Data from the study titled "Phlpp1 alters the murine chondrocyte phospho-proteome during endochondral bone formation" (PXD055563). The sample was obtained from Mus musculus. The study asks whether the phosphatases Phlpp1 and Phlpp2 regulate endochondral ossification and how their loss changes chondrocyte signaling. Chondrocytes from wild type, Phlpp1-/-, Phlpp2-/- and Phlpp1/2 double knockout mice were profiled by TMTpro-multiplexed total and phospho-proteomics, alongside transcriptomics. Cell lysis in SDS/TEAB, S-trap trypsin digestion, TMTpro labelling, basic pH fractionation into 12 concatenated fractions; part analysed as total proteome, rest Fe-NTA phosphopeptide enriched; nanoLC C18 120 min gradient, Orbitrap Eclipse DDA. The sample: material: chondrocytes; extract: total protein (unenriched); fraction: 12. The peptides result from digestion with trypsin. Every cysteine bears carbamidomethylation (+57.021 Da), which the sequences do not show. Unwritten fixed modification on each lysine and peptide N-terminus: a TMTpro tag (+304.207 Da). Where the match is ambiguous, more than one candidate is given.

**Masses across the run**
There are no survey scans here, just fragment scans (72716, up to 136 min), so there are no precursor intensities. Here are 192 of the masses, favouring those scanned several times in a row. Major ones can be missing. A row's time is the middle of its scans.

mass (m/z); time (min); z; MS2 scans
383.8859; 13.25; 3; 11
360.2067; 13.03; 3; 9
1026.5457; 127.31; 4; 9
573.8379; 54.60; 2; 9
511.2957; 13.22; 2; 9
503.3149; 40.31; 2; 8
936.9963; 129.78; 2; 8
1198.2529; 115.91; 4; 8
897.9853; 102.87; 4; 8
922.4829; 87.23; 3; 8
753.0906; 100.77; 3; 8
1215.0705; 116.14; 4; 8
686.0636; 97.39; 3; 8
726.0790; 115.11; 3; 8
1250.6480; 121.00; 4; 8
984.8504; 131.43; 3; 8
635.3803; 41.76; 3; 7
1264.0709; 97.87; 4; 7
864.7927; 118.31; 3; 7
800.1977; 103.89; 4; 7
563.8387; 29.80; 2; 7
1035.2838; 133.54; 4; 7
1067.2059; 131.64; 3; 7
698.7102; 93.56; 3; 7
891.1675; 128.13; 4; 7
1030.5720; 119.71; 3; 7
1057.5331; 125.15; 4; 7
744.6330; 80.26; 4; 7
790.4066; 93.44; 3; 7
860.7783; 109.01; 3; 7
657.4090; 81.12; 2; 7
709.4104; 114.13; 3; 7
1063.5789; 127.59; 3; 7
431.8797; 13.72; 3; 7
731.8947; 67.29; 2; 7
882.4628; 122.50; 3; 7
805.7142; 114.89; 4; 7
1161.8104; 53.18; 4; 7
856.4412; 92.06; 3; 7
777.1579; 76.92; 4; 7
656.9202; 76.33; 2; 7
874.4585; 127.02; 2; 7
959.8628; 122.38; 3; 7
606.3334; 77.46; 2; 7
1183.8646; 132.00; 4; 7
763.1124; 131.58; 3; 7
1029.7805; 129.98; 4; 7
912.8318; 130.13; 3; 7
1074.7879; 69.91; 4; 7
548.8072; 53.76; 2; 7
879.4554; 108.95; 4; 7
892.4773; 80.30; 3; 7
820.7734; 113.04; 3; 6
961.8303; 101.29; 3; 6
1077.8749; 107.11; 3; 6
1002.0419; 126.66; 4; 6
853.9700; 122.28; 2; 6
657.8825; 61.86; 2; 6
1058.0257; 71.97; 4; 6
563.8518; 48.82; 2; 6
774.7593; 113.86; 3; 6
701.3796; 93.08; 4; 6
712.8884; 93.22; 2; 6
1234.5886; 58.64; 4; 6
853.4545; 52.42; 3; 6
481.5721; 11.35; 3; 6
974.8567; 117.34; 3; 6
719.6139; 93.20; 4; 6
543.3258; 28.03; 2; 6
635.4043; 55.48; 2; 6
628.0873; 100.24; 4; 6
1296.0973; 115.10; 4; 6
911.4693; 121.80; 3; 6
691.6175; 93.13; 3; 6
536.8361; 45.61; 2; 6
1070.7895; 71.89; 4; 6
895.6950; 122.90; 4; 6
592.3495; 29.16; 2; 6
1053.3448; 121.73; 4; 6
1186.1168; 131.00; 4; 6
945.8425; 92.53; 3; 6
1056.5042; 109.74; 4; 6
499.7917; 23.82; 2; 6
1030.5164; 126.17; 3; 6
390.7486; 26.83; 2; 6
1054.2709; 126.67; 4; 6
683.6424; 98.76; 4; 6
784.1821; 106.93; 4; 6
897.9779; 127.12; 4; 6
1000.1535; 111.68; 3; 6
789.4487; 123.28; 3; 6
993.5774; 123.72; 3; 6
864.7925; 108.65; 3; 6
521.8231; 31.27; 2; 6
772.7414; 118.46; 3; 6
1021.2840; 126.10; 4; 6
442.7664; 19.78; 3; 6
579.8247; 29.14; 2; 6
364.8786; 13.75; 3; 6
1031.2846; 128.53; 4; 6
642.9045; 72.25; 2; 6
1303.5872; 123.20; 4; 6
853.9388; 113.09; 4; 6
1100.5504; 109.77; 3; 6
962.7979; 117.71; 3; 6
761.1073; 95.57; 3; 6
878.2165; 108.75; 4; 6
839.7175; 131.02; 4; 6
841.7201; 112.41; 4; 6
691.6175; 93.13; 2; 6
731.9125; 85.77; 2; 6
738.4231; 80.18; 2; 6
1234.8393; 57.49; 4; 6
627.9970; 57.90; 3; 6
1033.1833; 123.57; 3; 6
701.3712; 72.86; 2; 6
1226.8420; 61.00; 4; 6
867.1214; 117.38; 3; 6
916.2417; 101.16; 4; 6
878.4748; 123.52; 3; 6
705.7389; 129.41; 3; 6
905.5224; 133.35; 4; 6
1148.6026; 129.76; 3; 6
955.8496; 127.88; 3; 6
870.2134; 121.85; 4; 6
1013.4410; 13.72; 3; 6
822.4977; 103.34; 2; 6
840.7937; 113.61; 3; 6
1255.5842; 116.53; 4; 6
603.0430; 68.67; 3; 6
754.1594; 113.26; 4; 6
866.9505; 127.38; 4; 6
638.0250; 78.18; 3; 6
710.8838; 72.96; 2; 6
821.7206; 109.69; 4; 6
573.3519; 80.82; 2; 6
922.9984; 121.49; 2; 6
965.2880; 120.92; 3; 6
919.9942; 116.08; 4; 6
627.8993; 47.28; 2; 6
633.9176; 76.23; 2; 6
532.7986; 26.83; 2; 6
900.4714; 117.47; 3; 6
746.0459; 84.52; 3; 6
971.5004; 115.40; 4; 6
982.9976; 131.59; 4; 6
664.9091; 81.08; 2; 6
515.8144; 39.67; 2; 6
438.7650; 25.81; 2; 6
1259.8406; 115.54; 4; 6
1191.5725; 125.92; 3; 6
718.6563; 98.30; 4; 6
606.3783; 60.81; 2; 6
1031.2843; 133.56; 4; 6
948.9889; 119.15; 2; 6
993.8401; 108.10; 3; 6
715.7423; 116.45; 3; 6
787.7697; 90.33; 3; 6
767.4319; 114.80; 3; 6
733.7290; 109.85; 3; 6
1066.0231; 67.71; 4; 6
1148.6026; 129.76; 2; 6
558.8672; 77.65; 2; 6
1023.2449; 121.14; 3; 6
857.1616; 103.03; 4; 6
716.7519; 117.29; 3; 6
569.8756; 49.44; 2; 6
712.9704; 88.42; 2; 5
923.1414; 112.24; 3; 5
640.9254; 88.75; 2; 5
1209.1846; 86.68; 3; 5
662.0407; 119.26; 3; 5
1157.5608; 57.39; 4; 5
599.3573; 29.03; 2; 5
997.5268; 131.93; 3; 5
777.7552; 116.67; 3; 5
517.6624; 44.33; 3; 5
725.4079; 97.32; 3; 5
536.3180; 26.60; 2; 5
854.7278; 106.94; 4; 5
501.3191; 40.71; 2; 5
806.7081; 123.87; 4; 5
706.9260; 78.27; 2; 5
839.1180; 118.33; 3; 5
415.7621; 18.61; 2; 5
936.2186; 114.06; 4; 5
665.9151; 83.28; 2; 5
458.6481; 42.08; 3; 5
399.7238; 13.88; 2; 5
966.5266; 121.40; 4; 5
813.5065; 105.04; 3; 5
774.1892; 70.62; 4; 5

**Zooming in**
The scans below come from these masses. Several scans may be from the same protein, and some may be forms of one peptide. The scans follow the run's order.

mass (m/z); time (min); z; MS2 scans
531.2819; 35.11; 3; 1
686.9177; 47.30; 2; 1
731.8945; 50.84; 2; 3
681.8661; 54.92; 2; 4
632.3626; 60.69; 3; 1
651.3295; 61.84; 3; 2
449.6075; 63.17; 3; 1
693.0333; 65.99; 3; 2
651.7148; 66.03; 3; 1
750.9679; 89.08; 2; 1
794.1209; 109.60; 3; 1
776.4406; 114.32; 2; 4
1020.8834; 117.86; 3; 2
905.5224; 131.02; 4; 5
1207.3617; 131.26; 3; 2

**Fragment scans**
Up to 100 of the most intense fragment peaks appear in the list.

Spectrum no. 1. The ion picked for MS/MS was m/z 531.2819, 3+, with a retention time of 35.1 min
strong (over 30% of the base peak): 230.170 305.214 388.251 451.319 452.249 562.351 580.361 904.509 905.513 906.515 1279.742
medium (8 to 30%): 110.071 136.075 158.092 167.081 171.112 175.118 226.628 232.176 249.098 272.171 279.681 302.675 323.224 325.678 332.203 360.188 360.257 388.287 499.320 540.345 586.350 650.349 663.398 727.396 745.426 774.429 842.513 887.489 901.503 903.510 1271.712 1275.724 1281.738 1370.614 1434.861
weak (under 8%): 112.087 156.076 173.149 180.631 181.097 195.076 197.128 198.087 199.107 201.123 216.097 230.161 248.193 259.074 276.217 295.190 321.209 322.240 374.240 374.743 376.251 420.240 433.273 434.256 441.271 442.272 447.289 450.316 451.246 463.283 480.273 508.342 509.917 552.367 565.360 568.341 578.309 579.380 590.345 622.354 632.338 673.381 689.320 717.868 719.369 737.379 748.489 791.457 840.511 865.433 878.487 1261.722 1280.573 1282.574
Match: M[+15.9949]PTSQM[+15.9949]EK
ID confidence: 99%
From: Growth factor receptor-bound protein 10 (Grb10, Q60760)
Fragment matches: 305.21 -> whole tag, 451.32 -> y1, 452.25 -> b1, 562.35 -> y2-H2O, 580.36 -> y2, 586.35 -> b3-CH4SO, 622.35 -> a3, 632.34 -> b3-H2O, 650.35 -> b3, 663.40 -> y3-CH4SO, 673.38 -> b4-CH4SO, 719.37 -> b4-H2O, 727.40 -> y3, 737.38 -> b4, 791.46 -> y4-CH4SO, 865.43 -> b5, 878.49 -> y5-CH4SO

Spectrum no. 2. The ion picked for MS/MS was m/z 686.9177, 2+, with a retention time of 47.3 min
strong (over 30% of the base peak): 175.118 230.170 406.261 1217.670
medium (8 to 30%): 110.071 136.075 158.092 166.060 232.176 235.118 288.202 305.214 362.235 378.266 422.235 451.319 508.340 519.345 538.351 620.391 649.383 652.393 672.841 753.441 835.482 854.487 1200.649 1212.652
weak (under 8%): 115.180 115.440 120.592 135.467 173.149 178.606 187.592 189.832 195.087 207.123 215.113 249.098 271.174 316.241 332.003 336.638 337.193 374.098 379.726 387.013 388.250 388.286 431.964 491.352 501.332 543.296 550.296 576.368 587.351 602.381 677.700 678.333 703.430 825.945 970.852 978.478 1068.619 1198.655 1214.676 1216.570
Match: TLTTNSK
ID confidence: 99%
From: A1(XI) collagen (Q9EQV0)
Fragment matches: 305.21 -> whole tag, 378.27 -> a1, 406.26 -> b1, 451.32 -> y1, 491.35 -> a2, 501.33 -> b2-H2O, 519.35 -> b2, 538.35 -> y2, 602.38 -> b3-H2O, 620.39 -> b3, 652.39 -> y3, 703.43 -> b4-H2O, 753.44 -> y4, 835.48 -> b5, 854.49 -> y5

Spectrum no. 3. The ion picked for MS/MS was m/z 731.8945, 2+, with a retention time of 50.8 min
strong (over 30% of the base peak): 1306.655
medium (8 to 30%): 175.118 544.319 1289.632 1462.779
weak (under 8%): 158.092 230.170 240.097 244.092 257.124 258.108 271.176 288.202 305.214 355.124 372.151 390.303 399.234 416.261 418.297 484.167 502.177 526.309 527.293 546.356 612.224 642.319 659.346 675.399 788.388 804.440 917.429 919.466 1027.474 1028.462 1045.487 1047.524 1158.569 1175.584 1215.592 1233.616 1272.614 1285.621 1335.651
Match: LQEEDQQLR
ID confidence: 99%
From: Growth factor receptor-bound protein 10 (Grb10, Q60760)
Fragment matches: 158.09 -> y1-NH3, 175.12 -> y1, 271.18 -> y2-NH3, 288.20 -> y2, 305.21 -> whole tag, 372.15 -> internal DQQ, 390.30 -> a1, 399.23 -> y3-NH3, 416.26 -> y3, 418.30 -> b1, 502.18 -> internal QEED, 526.31 -> y4-H2O, 527.29 -> y4-NH3, 544.32 -> y4, 546.36 -> b2, 642.32 -> y5-NH3, 659.35 -> y5, 675.40 -> b3, 788.39 -> y6, 804.44 -> b4, 917.43 -> y7, 919.47 -> b5, 1027.47 -> y8-H2O, 1028.46 -> y8-NH3, 1045.49 -> y8, 1047.52 -> b6, 1175.58 -> b7, 1462.78 -> precursor

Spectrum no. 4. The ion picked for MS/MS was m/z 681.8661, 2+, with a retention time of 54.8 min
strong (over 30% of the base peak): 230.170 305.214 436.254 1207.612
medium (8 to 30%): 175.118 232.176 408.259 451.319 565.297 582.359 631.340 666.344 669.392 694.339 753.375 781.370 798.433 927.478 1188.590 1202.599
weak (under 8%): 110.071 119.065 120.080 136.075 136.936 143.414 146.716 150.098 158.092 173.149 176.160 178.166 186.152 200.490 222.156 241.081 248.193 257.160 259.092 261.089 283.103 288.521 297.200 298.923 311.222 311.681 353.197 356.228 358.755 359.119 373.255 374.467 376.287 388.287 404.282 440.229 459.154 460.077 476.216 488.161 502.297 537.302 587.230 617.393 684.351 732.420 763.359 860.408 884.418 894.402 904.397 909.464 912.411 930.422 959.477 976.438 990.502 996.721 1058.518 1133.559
Match: METGTHRAR
ID confidence: 35%
From: Protein phosphatase 1 regulatory subunit 15B (Ppp1r15b, Q8BFW3), if the peptide is right
Fragment matches: 110.07 -> immonium H, 158.09 -> y1-NH3, 175.12 -> y1, 305.21 -> whole tag, 311.68 -> y5-H2O^2, 408.26 -> a1, 436.25 -> b1, 537.30 -> a2, 565.30 -> b2, 666.34 -> b3, 798.43 -> y7, 909.46 -> y8-H2O, 927.48 -> y8

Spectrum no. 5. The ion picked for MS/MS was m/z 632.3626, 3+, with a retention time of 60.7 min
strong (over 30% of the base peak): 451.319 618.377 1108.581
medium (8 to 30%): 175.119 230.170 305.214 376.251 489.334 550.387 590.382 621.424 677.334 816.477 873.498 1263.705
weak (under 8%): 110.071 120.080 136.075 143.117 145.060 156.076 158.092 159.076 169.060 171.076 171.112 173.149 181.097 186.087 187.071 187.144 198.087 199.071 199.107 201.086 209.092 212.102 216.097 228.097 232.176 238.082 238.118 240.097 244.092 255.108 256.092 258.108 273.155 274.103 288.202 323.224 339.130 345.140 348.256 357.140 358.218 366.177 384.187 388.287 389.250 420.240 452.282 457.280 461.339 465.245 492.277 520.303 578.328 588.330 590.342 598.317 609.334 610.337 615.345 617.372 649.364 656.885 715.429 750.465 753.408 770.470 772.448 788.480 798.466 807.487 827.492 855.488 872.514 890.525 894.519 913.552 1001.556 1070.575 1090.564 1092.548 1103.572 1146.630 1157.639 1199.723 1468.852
Match: ALEPTGQSGEAVK
ID confidence: 99%
From: Negative elongation factor B (Nelfb, Q8C4Y3)
Fragment matches: 143.12 -> internal AV-CO, 145.06 -> internal SG, 158.09 -> internal GQ-CO, 159.08 -> internal TG, 169.06 -> internal GE-H2O, 171.11 -> internal AV, 181.10 -> internal PT-H2O, 186.09 -> internal GQ, 187.07 -> internal GE, 198.09 -> internal QS-H2O, 199.11 -> internal PT, 201.09 -> internal EA, 216.10 -> internal QS, 240.10 -> internal GEA-H2O, 256.09 -> internal SGE-H2O, 258.11 -> internal GEA, 274.10 -> internal SGE, 305.21 -> whole tag, 345.14 -> internal SGEA, 348.26 -> a1, 376.25 -> b1, 384.19 -> internal PTGQ, 451.32 -> y1, 461.34 -> a2, 489.33 -> b2, 550.39 -> y2, 590.38 -> a3, 618.38 -> b3, 621.42 -> y3, 715.43 -> b4, 750.47 -> y4, 788.48 -> a5, 798.47 -> b5-H2O, 807.49 -> y5, 816.48 -> b5, 855.49 -> b6-H2O, 873.50 -> b6, 894.52 -> y6, 1001.56 -> b7, 1070.58 -> b8-H2O

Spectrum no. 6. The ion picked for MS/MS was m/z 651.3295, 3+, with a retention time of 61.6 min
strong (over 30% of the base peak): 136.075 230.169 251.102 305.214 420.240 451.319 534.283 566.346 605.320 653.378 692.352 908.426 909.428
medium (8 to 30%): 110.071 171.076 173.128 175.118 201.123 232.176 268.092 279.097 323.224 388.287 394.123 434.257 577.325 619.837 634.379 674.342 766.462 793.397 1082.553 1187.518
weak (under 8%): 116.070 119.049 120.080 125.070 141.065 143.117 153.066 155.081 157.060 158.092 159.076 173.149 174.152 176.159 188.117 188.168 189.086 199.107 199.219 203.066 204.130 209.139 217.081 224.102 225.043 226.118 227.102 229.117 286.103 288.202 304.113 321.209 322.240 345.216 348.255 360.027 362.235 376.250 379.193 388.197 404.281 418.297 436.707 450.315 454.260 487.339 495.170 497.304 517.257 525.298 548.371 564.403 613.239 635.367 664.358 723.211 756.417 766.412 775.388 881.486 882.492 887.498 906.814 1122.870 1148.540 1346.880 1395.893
Match: N[+0.9840]NASTDYDLSDK
ID confidence: 98%
From: Large ribosomal subunit protein uL3 (Rpl3, P27659)
Fragment matches: 136.08 -> immonium Y, 141.07 -> internal AS-H2O, 159.08 -> internal AS, 171.08 -> internal ST-H2O, 173.13 -> internal LS-CO, 189.09 -> internal ST, 201.12 -> internal LS, 203.07 -> internal SD, 217.08 -> internal TD, 229.12 -> internal DL, 251.10 -> internal DY-CO, 279.10 -> internal DY, 286.10 -> internal STD-H2O, 304.11 -> internal STD, 305.21 -> whole tag, 394.12 -> internal DYD, 420.24 -> b1, 451.32 -> y1, 495.17 -> internal TDYD, 517.26 -> b2-NH3, 534.28 -> b2, 566.35 -> y2, 577.33 -> a3, 605.32 -> b3, 635.37 -> y3-H2O, 653.38 -> y3, 664.36 -> a4, 692.35 -> b4, 766.46 -> y4, 775.39 -> b5-H2O, 793.40 -> b5, 881.49 -> y5, 908.43 -> b6

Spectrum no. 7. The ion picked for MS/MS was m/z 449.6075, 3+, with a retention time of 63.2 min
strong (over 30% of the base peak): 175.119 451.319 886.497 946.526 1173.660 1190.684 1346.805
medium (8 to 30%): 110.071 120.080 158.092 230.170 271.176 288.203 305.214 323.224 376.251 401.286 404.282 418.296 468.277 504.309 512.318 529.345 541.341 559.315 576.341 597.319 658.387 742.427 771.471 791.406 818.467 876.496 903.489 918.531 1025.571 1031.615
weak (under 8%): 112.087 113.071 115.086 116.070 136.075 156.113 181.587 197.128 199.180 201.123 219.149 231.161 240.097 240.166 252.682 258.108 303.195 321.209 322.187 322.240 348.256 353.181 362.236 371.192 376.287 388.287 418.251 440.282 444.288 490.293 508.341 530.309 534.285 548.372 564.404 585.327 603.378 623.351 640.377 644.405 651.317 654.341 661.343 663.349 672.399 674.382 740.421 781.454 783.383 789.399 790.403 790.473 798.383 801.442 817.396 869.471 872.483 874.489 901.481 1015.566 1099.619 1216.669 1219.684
Match: RDIEQIIR
ID confidence: 99%
From: NF-kappa-B-repressing factor (Nkrf, Q8BY02)
Fragment matches: 112.09 -> immonium R-NH3, 158.09 -> y1-NH3, 175.12 -> y1, 231.16 -> b1^2, 271.18 -> y2-NH3, 288.20 -> y2, 305.21 -> whole tag, 353.18 -> internal IEQ-H2O, 371.19 -> internal IEQ, 401.29 -> y3, 512.32 -> y4-NH3, 529.35 -> y4, 530.31 -> b6^2, 559.32 -> b2-NH3, 576.34 -> b2, 640.38 -> y5-H2O, 658.39 -> y5, 672.40 -> b3-NH3, 771.47 -> y6, 790.47 -> a4, 801.44 -> b4-NH3, 818.47 -> b4, 869.47 -> y7-NH3, 886.50 -> y7, 918.53 -> a5, 946.53 -> b5, 1346.81 -> precursor

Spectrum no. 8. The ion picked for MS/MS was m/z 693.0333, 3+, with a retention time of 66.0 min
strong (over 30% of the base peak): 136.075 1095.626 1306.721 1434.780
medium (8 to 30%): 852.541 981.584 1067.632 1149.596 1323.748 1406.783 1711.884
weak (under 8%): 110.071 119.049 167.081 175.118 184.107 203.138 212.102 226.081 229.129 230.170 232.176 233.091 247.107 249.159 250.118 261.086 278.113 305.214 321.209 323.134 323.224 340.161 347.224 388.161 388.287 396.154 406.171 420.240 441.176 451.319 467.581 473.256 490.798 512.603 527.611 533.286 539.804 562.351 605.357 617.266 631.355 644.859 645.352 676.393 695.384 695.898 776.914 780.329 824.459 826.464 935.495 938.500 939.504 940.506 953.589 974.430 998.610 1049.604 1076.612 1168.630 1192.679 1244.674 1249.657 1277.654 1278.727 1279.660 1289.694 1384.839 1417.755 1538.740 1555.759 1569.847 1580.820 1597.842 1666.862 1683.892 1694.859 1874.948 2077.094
Match: DKENPNQYNYIA
ID confidence: 99%
From: Cullin-4B (Cul4b, A2A432)
Fragment matches: 136.08 -> immonium Y, 184.11 -> internal NP-CO, 203.14 -> y2, 212.10 -> internal NP, 250.12 -> internal YN-CO, 278.11 -> internal YN, 305.21 -> whole tag, 340.16 -> internal PNQ, 406.17 -> internal NQY, 420.24 -> b1, 441.18 -> internal YNY, 539.80 -> b4-NH3^2, 562.35 -> internal KE, 617.27 -> internal PNQYN, 644.86 -> b6-H2O^2, 645.35 -> b6-NH3^2, 676.39 -> internal KEN, 780.33 -> internal PNQYNY, 852.54 -> b2, 953.59 -> a3, 981.58 -> b3, 1067.63 -> a4, 1095.63 -> b4, 1192.68 -> b5, 1278.73 -> a6, 1289.69 -> b6-NH3, 1306.72 -> b6, 1406.78 -> a7, 1417.76 -> b7-NH3, 1434.78 -> b7, 1569.85 -> a8, 1580.82 -> b8-NH3, 1597.84 -> b8, 1683.89 -> a9, 1694.86 -> b9-NH3, 1711.88 -> b9, 1874.95 -> b10

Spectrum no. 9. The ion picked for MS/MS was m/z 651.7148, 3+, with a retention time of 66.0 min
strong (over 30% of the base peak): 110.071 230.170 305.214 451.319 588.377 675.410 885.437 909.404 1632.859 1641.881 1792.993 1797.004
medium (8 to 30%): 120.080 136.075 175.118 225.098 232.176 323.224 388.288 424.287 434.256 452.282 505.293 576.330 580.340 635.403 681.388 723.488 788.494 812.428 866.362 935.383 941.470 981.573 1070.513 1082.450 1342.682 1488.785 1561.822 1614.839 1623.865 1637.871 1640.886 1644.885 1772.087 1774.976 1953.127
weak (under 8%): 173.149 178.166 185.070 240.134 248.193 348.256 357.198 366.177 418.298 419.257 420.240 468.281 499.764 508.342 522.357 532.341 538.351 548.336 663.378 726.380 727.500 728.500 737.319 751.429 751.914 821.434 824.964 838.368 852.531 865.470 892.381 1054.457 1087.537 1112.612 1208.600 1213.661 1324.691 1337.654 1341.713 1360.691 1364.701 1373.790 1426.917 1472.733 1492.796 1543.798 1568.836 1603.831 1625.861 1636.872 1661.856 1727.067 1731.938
Match: FQTMEEKK
ID confidence: 99%
From: Large ribosomal subunit protein uL3 (Rpl3, P27659)
Fragment matches: 120.08 -> immonium F, 305.21 -> whole tag, 424.29 -> a1, 451.32 -> y1, 452.28 -> b1, 580.34 -> b2, 663.38 -> b3-H2O, 681.39 -> b3, 751.43 -> y7^2, 751.91 -> b7^2, 812.43 -> b4, 941.47 -> b5, 1070.51 -> b6, 1373.79 -> y6, 1953.13 -> precursor

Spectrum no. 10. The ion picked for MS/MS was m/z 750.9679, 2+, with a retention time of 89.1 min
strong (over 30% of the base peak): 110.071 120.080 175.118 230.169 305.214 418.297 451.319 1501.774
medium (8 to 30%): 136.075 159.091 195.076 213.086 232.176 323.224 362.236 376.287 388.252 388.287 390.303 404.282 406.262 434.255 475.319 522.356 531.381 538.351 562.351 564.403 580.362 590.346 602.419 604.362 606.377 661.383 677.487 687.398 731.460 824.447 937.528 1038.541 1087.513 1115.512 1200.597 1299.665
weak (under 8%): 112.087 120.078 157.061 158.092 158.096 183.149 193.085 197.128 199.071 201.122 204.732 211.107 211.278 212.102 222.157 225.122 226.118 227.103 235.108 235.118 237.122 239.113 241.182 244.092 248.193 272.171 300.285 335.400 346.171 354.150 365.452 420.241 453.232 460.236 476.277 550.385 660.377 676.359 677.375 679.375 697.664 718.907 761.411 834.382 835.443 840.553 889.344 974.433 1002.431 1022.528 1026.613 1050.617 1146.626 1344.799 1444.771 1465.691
Match: IGQ[+0.9840]GYLIK
ID confidence: 99%
From: Large ribosomal subunit protein uL3 (Rpl3, P27659)
Fragment matches: 136.08 -> immonium Y, 244.09 -> internal GQ[+0.9840]G, 305.21 -> whole tag, 390.30 -> a1, 418.30 -> b1, 451.32 -> y1, 475.32 -> b2, 564.40 -> y2, 604.36 -> b3, 661.38 -> b4, 677.49 -> y3, 824.45 -> b5, 840.55 -> y4, 937.53 -> b6, 1026.61 -> y6, 1050.62 -> b7

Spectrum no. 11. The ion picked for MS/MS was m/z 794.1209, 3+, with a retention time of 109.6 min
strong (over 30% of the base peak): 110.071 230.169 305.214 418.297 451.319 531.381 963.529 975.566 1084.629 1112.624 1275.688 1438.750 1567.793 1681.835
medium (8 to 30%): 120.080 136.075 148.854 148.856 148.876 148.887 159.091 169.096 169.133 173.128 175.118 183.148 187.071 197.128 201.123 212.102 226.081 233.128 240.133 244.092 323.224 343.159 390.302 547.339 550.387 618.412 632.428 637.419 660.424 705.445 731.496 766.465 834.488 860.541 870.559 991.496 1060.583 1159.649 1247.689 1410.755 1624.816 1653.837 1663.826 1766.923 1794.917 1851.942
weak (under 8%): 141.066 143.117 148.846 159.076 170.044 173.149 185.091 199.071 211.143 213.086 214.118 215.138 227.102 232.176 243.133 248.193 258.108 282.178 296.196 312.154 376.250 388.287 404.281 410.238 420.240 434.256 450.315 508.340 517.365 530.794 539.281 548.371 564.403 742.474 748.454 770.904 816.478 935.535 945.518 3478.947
Match: LLSSEEPVVNELESVK
ID confidence: 99%
From: Sine oculis-binding protein homolog (Sobp, Q0P5V2)
Fragment matches: 296.20 -> internal PVV, 305.21 -> whole tag, 343.16 -> internal VNE, 390.30 -> a1, 410.24 -> internal PVVN, 418.30 -> b1, 451.32 -> y1, 531.38 -> b2, 539.28 -> internal PVVNE, 550.39 -> y2, 618.41 -> b3, 637.42 -> y3, 705.45 -> b4, 748.45 -> y4-H2O, 766.47 -> y4, 816.48 -> b5-H2O, 834.49 -> b5, 935.54 -> a6, 945.52 -> b6-H2O, 963.53 -> b6, 1060.58 -> b7, 1159.65 -> b8

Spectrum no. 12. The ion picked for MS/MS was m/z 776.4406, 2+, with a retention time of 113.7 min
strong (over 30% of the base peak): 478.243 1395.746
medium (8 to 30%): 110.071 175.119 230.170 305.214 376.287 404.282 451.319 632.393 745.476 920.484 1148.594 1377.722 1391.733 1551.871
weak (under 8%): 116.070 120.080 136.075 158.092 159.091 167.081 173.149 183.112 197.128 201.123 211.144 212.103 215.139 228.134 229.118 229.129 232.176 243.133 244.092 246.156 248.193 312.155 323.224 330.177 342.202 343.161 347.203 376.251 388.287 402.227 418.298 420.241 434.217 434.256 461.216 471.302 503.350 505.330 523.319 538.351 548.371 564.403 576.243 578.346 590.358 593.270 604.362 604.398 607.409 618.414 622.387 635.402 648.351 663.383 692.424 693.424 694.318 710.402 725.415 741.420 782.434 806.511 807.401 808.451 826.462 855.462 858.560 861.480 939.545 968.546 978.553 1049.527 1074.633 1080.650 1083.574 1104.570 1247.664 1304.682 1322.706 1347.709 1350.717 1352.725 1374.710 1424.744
Match: VVEILTDMTAR
ID confidence: 99%
From: Growth factor receptor-bound protein 10 (Grb10, Q60760)
Fragment matches: 158.09 -> y1-NH3, 175.12 -> y1, 229.13 -> y2-NH3, 246.16 -> y2, 305.21 -> whole tag, 330.18 -> y3-NH3, 342.20 -> internal VEI, 347.20 -> y3, 376.29 -> a1, 404.28 -> b1, 461.22 -> y4-NH3, 478.24 -> y4, 503.35 -> b2, 576.24 -> y5-NH3, 593.27 -> y5, 604.40 -> a3, 632.39 -> b3, 694.32 -> y6, 745.48 -> b4, 807.40 -> y7, 858.56 -> b5, 920.48 -> y8, 1049.53 -> y9, 1074.63 -> b7, 1148.59 -> y10, 1551.87 -> precursor

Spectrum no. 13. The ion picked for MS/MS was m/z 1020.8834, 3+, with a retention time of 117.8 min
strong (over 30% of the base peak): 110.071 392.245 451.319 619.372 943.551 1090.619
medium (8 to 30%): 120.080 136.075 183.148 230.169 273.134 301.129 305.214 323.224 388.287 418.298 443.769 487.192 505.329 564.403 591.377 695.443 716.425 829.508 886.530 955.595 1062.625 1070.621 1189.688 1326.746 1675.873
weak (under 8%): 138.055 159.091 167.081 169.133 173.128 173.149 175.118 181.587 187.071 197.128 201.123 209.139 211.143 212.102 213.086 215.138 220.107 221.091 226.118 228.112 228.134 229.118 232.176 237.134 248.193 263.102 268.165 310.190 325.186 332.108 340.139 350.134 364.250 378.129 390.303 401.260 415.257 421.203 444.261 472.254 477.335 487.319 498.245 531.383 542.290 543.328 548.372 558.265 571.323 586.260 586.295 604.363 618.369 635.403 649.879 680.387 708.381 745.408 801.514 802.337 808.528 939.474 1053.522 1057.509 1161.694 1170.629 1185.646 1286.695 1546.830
Match: SINPLGGFVHYGEVTN[+0.9840]DFIMLK
ID confidence: 99%
From: Large ribosomal subunit protein uL3 (Rpl3, P27659)
Fragment matches: 110.07 -> immonium H, 120.08 -> immonium F, 136.08 -> immonium Y, 173.13 -> internal VT-CO, 183.15 -> internal PL-CO, 187.07 -> internal GE, 201.12 -> internal VT, 209.14 -> internal VH-CO, 211.14 -> internal PL, 212.10 -> internal NP, 221.09 -> internal YG, 228.13 -> internal IN, 229.12 -> internal EV, 237.13 -> internal VH, 263.10 -> internal DF, 268.17 -> internal PLG, 273.13 -> internal HY-CO, 301.13 -> internal HY, 305.21 -> whole tag, 325.19 -> internal INP, 332.11 -> internal TN[+0.9840]D, 350.13 -> internal YGE, 364.25 -> a1, 378.13 -> internal N[+0.9840]DF, 392.25 -> b1, 451.32 -> y1, 472.25 -> internal PLGGF, 477.34 -> a2, 487.19 -> internal HYGE, 487.32 -> b2-H2O, 505.33 -> b2, 564.40 -> y2, 571.32 -> internal PLGGFV, 591.38 -> a3, 619.37 -> b3, 695.44 -> y3, 716.43 -> b4, 745.41 -> b11^2, 801.51 -> a5, 808.53 -> y4, 829.51 -> b5, 886.53 -> b6, 943.55 -> b7, 955.60 -> y5, 1053.52 -> b17^2, 1062.63 -> a8, 1070.62 -> y6, 1090.62 -> b8, 1161.69 -> a9, 1185.65 -> y7, 1189.69 -> b9, 1286.70 -> y8, 1326.75 -> b10, 1546.83 -> b12, 1675.87 -> b13

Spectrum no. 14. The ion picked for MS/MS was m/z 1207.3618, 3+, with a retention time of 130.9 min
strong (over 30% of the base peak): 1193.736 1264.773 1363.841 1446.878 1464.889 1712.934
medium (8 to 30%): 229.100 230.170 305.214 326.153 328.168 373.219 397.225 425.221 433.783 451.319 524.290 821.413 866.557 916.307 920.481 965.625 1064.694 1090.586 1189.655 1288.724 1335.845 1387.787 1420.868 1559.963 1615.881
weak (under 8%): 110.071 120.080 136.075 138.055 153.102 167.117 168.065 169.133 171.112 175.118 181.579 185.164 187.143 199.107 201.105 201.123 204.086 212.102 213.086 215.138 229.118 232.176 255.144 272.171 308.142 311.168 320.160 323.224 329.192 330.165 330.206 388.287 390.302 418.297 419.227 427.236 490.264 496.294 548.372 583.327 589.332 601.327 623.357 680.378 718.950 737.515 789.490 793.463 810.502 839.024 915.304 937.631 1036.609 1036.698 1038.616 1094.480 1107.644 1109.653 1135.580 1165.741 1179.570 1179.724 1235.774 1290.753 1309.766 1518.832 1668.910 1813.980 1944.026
Match: KEVVEAVTIVETPPMVVVGIVGYVETPR isolated at M+1
ID confidence: 99%
From: Large ribosomal subunit protein uL3 (Rpl3, P27659)
Fragment matches: 136.08 -> immonium Y, 171.11 -> internal AV, 175.12 -> y1, 187.14 -> internal TI-CO, 199.11 -> internal TP, 201.11 -> internal PM-CO, 201.12 -> internal VT, 215.14 -> internal TI, 229.10 -> internal PM, 229.12 -> internal EV, 255.14 -> y2-NH3, 272.17 -> y2, 305.21 -> whole tag, 320.16 -> internal VGY, 326.15 -> internal PPM, 328.17 -> internal PMV, 330.17 -> internal VET, 373.22 -> y3, 419.23 -> internal VGYV, 425.22 -> internal PPMV, 427.24 -> internal PMVV, 433.78 -> b2^2, 524.29 -> internal PPMVV, 583.33 -> internal PMVVVG, 601.33 -> y5, 623.36 -> internal PPMVVV, 737.52 -> b1, 789.49 -> b9^2, 821.41 -> y7, 839.02 -> b10^2, 866.56 -> b2, 920.48 -> y8, 937.63 -> a3, 965.63 -> b3, 1036.70 -> a4, 1064.69 -> b4, 1090.59 -> y10, 1107.64 -> b15-H2O^2, 1165.74 -> a5, 1189.66 -> y11, 1193.74 -> b5, 1264.77 -> b6, 1288.72 -> y12, 1335.85 -> a7, 1363.84 -> b7, 1387.79 -> y13, 1446.88 -> b8-H2O, 1464.89 -> b8, 1518.83 -> y14, 1559.96 -> b9-H2O, 1615.88 -> y15, 1712.93 -> y16, 1813.98 -> y17

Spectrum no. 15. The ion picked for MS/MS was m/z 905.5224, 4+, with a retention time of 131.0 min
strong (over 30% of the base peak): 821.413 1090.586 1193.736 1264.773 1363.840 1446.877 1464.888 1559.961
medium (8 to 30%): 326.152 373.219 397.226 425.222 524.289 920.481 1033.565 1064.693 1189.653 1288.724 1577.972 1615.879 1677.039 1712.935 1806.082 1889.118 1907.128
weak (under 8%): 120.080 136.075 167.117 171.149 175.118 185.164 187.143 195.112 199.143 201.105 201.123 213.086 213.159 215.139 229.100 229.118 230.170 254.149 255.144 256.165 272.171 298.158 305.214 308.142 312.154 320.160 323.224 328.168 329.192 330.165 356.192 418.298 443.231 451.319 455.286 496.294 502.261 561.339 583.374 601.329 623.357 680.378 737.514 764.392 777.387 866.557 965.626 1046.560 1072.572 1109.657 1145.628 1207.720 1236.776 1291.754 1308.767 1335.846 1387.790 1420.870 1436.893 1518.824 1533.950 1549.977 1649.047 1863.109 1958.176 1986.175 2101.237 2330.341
Match: KEVVEAVTIVETPPMVVVGIVGYVETPR
ID confidence: 99%
From: Large ribosomal subunit protein uL3 (Rpl3, P27659)
Fragment matches: 136.08 -> immonium Y, 167.12 -> internal PP-CO, 171.15 -> internal VV-CO, 175.12 -> y1, 185.16 -> internal IV-CO, 187.14 -> internal TI-CO, 195.11 -> internal PP, 199.14 -> internal VV, 201.11 -> internal PM-CO, 201.12 -> internal VT, 213.16 -> internal IV, 215.14 -> internal TI, 229.10 -> internal PM, 229.12 -> internal EV, 255.14 -> y2-NH3, 256.17 -> internal VVG, 272.17 -> y2, 305.21 -> whole tag, 312.15 -> internal VET-H2O, 320.16 -> internal VGY, 326.15 -> internal PPM, 328.17 -> internal PMV, 330.17 -> internal VET, 356.19 -> y3-NH3, 373.22 -> y3, 425.22 -> internal PPMV, 502.26 -> y4, 524.29 -> internal PPMVV, 601.33 -> y5, 623.36 -> internal PPMVVV, 737.51 -> b1, 764.39 -> y6, 821.41 -> y7, 866.56 -> b2, 920.48 -> y8, 965.63 -> b3, 1033.57 -> y9, 1064.69 -> b4, 1072.57 -> y10-H2O, 1090.59 -> y10, 1189.65 -> y11, 1193.74 -> b5, 1236.78 -> a6, 1264.77 -> b6, 1288.72 -> y12, 1335.85 -> a7, 1363.84 -> b7, 1387.79 -> y13, 1436.89 -> a8, 1446.88 -> b8-H2O, 1464.89 -> b8, 1518.82 -> y14, 1549.98 -> a9, 1559.96 -> b9-H2O, 1577.97 -> b9, 1615.88 -> y15, 1649.05 -> a10, 1677.04 -> b10, 1712.94 -> y16, 1806.08 -> b11, 1889.12 -> b12-H2O, 1907.13 -> b12, 1986.18 -> b13-H2O, 2101.24 -> b14

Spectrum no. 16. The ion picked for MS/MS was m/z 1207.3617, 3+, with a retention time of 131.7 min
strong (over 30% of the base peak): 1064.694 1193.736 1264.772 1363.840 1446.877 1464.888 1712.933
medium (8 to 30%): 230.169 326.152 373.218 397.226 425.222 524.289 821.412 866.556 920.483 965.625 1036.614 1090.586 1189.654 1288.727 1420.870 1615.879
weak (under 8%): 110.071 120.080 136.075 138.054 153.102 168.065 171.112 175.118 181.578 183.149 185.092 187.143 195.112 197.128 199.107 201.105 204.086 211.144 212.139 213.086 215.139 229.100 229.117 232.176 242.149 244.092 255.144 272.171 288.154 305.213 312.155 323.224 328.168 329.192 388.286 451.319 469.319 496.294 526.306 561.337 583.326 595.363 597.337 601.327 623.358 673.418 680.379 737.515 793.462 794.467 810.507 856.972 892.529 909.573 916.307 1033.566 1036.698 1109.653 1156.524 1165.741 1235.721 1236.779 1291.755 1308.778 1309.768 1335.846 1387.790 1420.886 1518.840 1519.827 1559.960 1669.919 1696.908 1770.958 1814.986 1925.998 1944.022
Match: KEVVEAVTIVETPPMVVVGIVGYVETPR isolated at M+1
ID confidence: 99%
From: Large ribosomal subunit protein uL3 (Rpl3, P27659)
Fragment matches: 136.08 -> immonium Y, 171.11 -> internal AV, 175.12 -> y1, 187.14 -> internal TI-CO, 195.11 -> internal PP, 197.13 -> internal TI-H2O, 199.11 -> internal TP, 201.11 -> internal PM-CO, 215.14 -> internal TI, 229.10 -> internal PM, 229.12 -> internal EV, 255.14 -> y2-NH3, 272.17 -> y2, 305.21 -> whole tag, 326.15 -> internal PPM, 328.17 -> internal PMV, 373.22 -> y3, 425.22 -> internal PPMV, 524.29 -> internal PPMVV, 526.31 -> internal PMVVV, 583.33 -> internal PMVVVG, 601.33 -> y5, 623.36 -> internal PPMVVV, 673.42 -> b7-H2O^2, 737.52 -> b1, 821.41 -> y7, 856.97 -> y16^2, 866.56 -> b2, 920.48 -> y8, 965.63 -> b3, 1033.57 -> y9, 1036.70 -> a4, 1064.69 -> b4, 1090.59 -> y10, 1165.74 -> a5, 1189.65 -> y11, 1193.74 -> b5, 1236.78 -> a6, 1264.77 -> b6, 1288.73 -> y12, 1335.85 -> a7, 1363.84 -> b7, 1387.79 -> y13, 1446.88 -> b8-H2O, 1464.89 -> b8, 1518.84 -> y14, 1559.96 -> b9-H2O, 1615.88 -> y15, 1712.93 -> y16, 1926.00 -> y18-NH3

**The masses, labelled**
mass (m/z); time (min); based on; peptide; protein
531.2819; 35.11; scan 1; M[+15.9949]PTSQM[+15.9949]EK; Grb10
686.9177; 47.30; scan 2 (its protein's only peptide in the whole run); TLTTNSK; A1(XI) collagen (Q9EQV0) (rests on one peptide)
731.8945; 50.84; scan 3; LQEEDQQLR; Grb10
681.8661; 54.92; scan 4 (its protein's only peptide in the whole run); METGTHRAR (only a guess); Ppp1r15b, if the peptide is right (rests on one peptide)
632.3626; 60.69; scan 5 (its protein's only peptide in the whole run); ALEPTGQSGEAVK; Nelfb (rests on one peptide)
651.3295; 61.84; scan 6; N[+0.9840]NASTDYDLSDK; Rpl3
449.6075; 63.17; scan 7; RDIEQIIR; Nkrf
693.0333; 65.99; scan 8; DKENPNQYNYIA; Cul4b
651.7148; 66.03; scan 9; FQTMEEKK; Rpl3
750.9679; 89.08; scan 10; IGQ[+0.9840]GYLIK; Rpl3
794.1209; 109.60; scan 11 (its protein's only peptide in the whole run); LLSSEEPVVNELESVK; Sobp (rests on one peptide)
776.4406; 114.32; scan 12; VVEILTDMTAR; Grb10
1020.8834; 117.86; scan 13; SINPLGGFVHYGEVTN[+0.9840]DFIMLK; Rpl3
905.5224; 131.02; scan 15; KEVVEAVTIVETPPMVVVGIVGYVETPR; Rpl3
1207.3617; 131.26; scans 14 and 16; KEVVEAVTIVETPPMVVVGIVGYVETPR isolated at M+1; Rpl3

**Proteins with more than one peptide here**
- Scans 1, 3 and 12: 3 peptides of Growth factor receptor-bound protein 10 (Grb10, Q60760). These scans cover residues 67-75, 184-191 and 209-219 of its 621 residues.
- Scans 6, 9, 10, 13, 14, 15 and 16: 5 peptides of Large ribosomal subunit protein uL3 (Rpl3, P27659). These scans cover residues 70-97, 287-294, 301-334 and 379-386 of its 403 residues.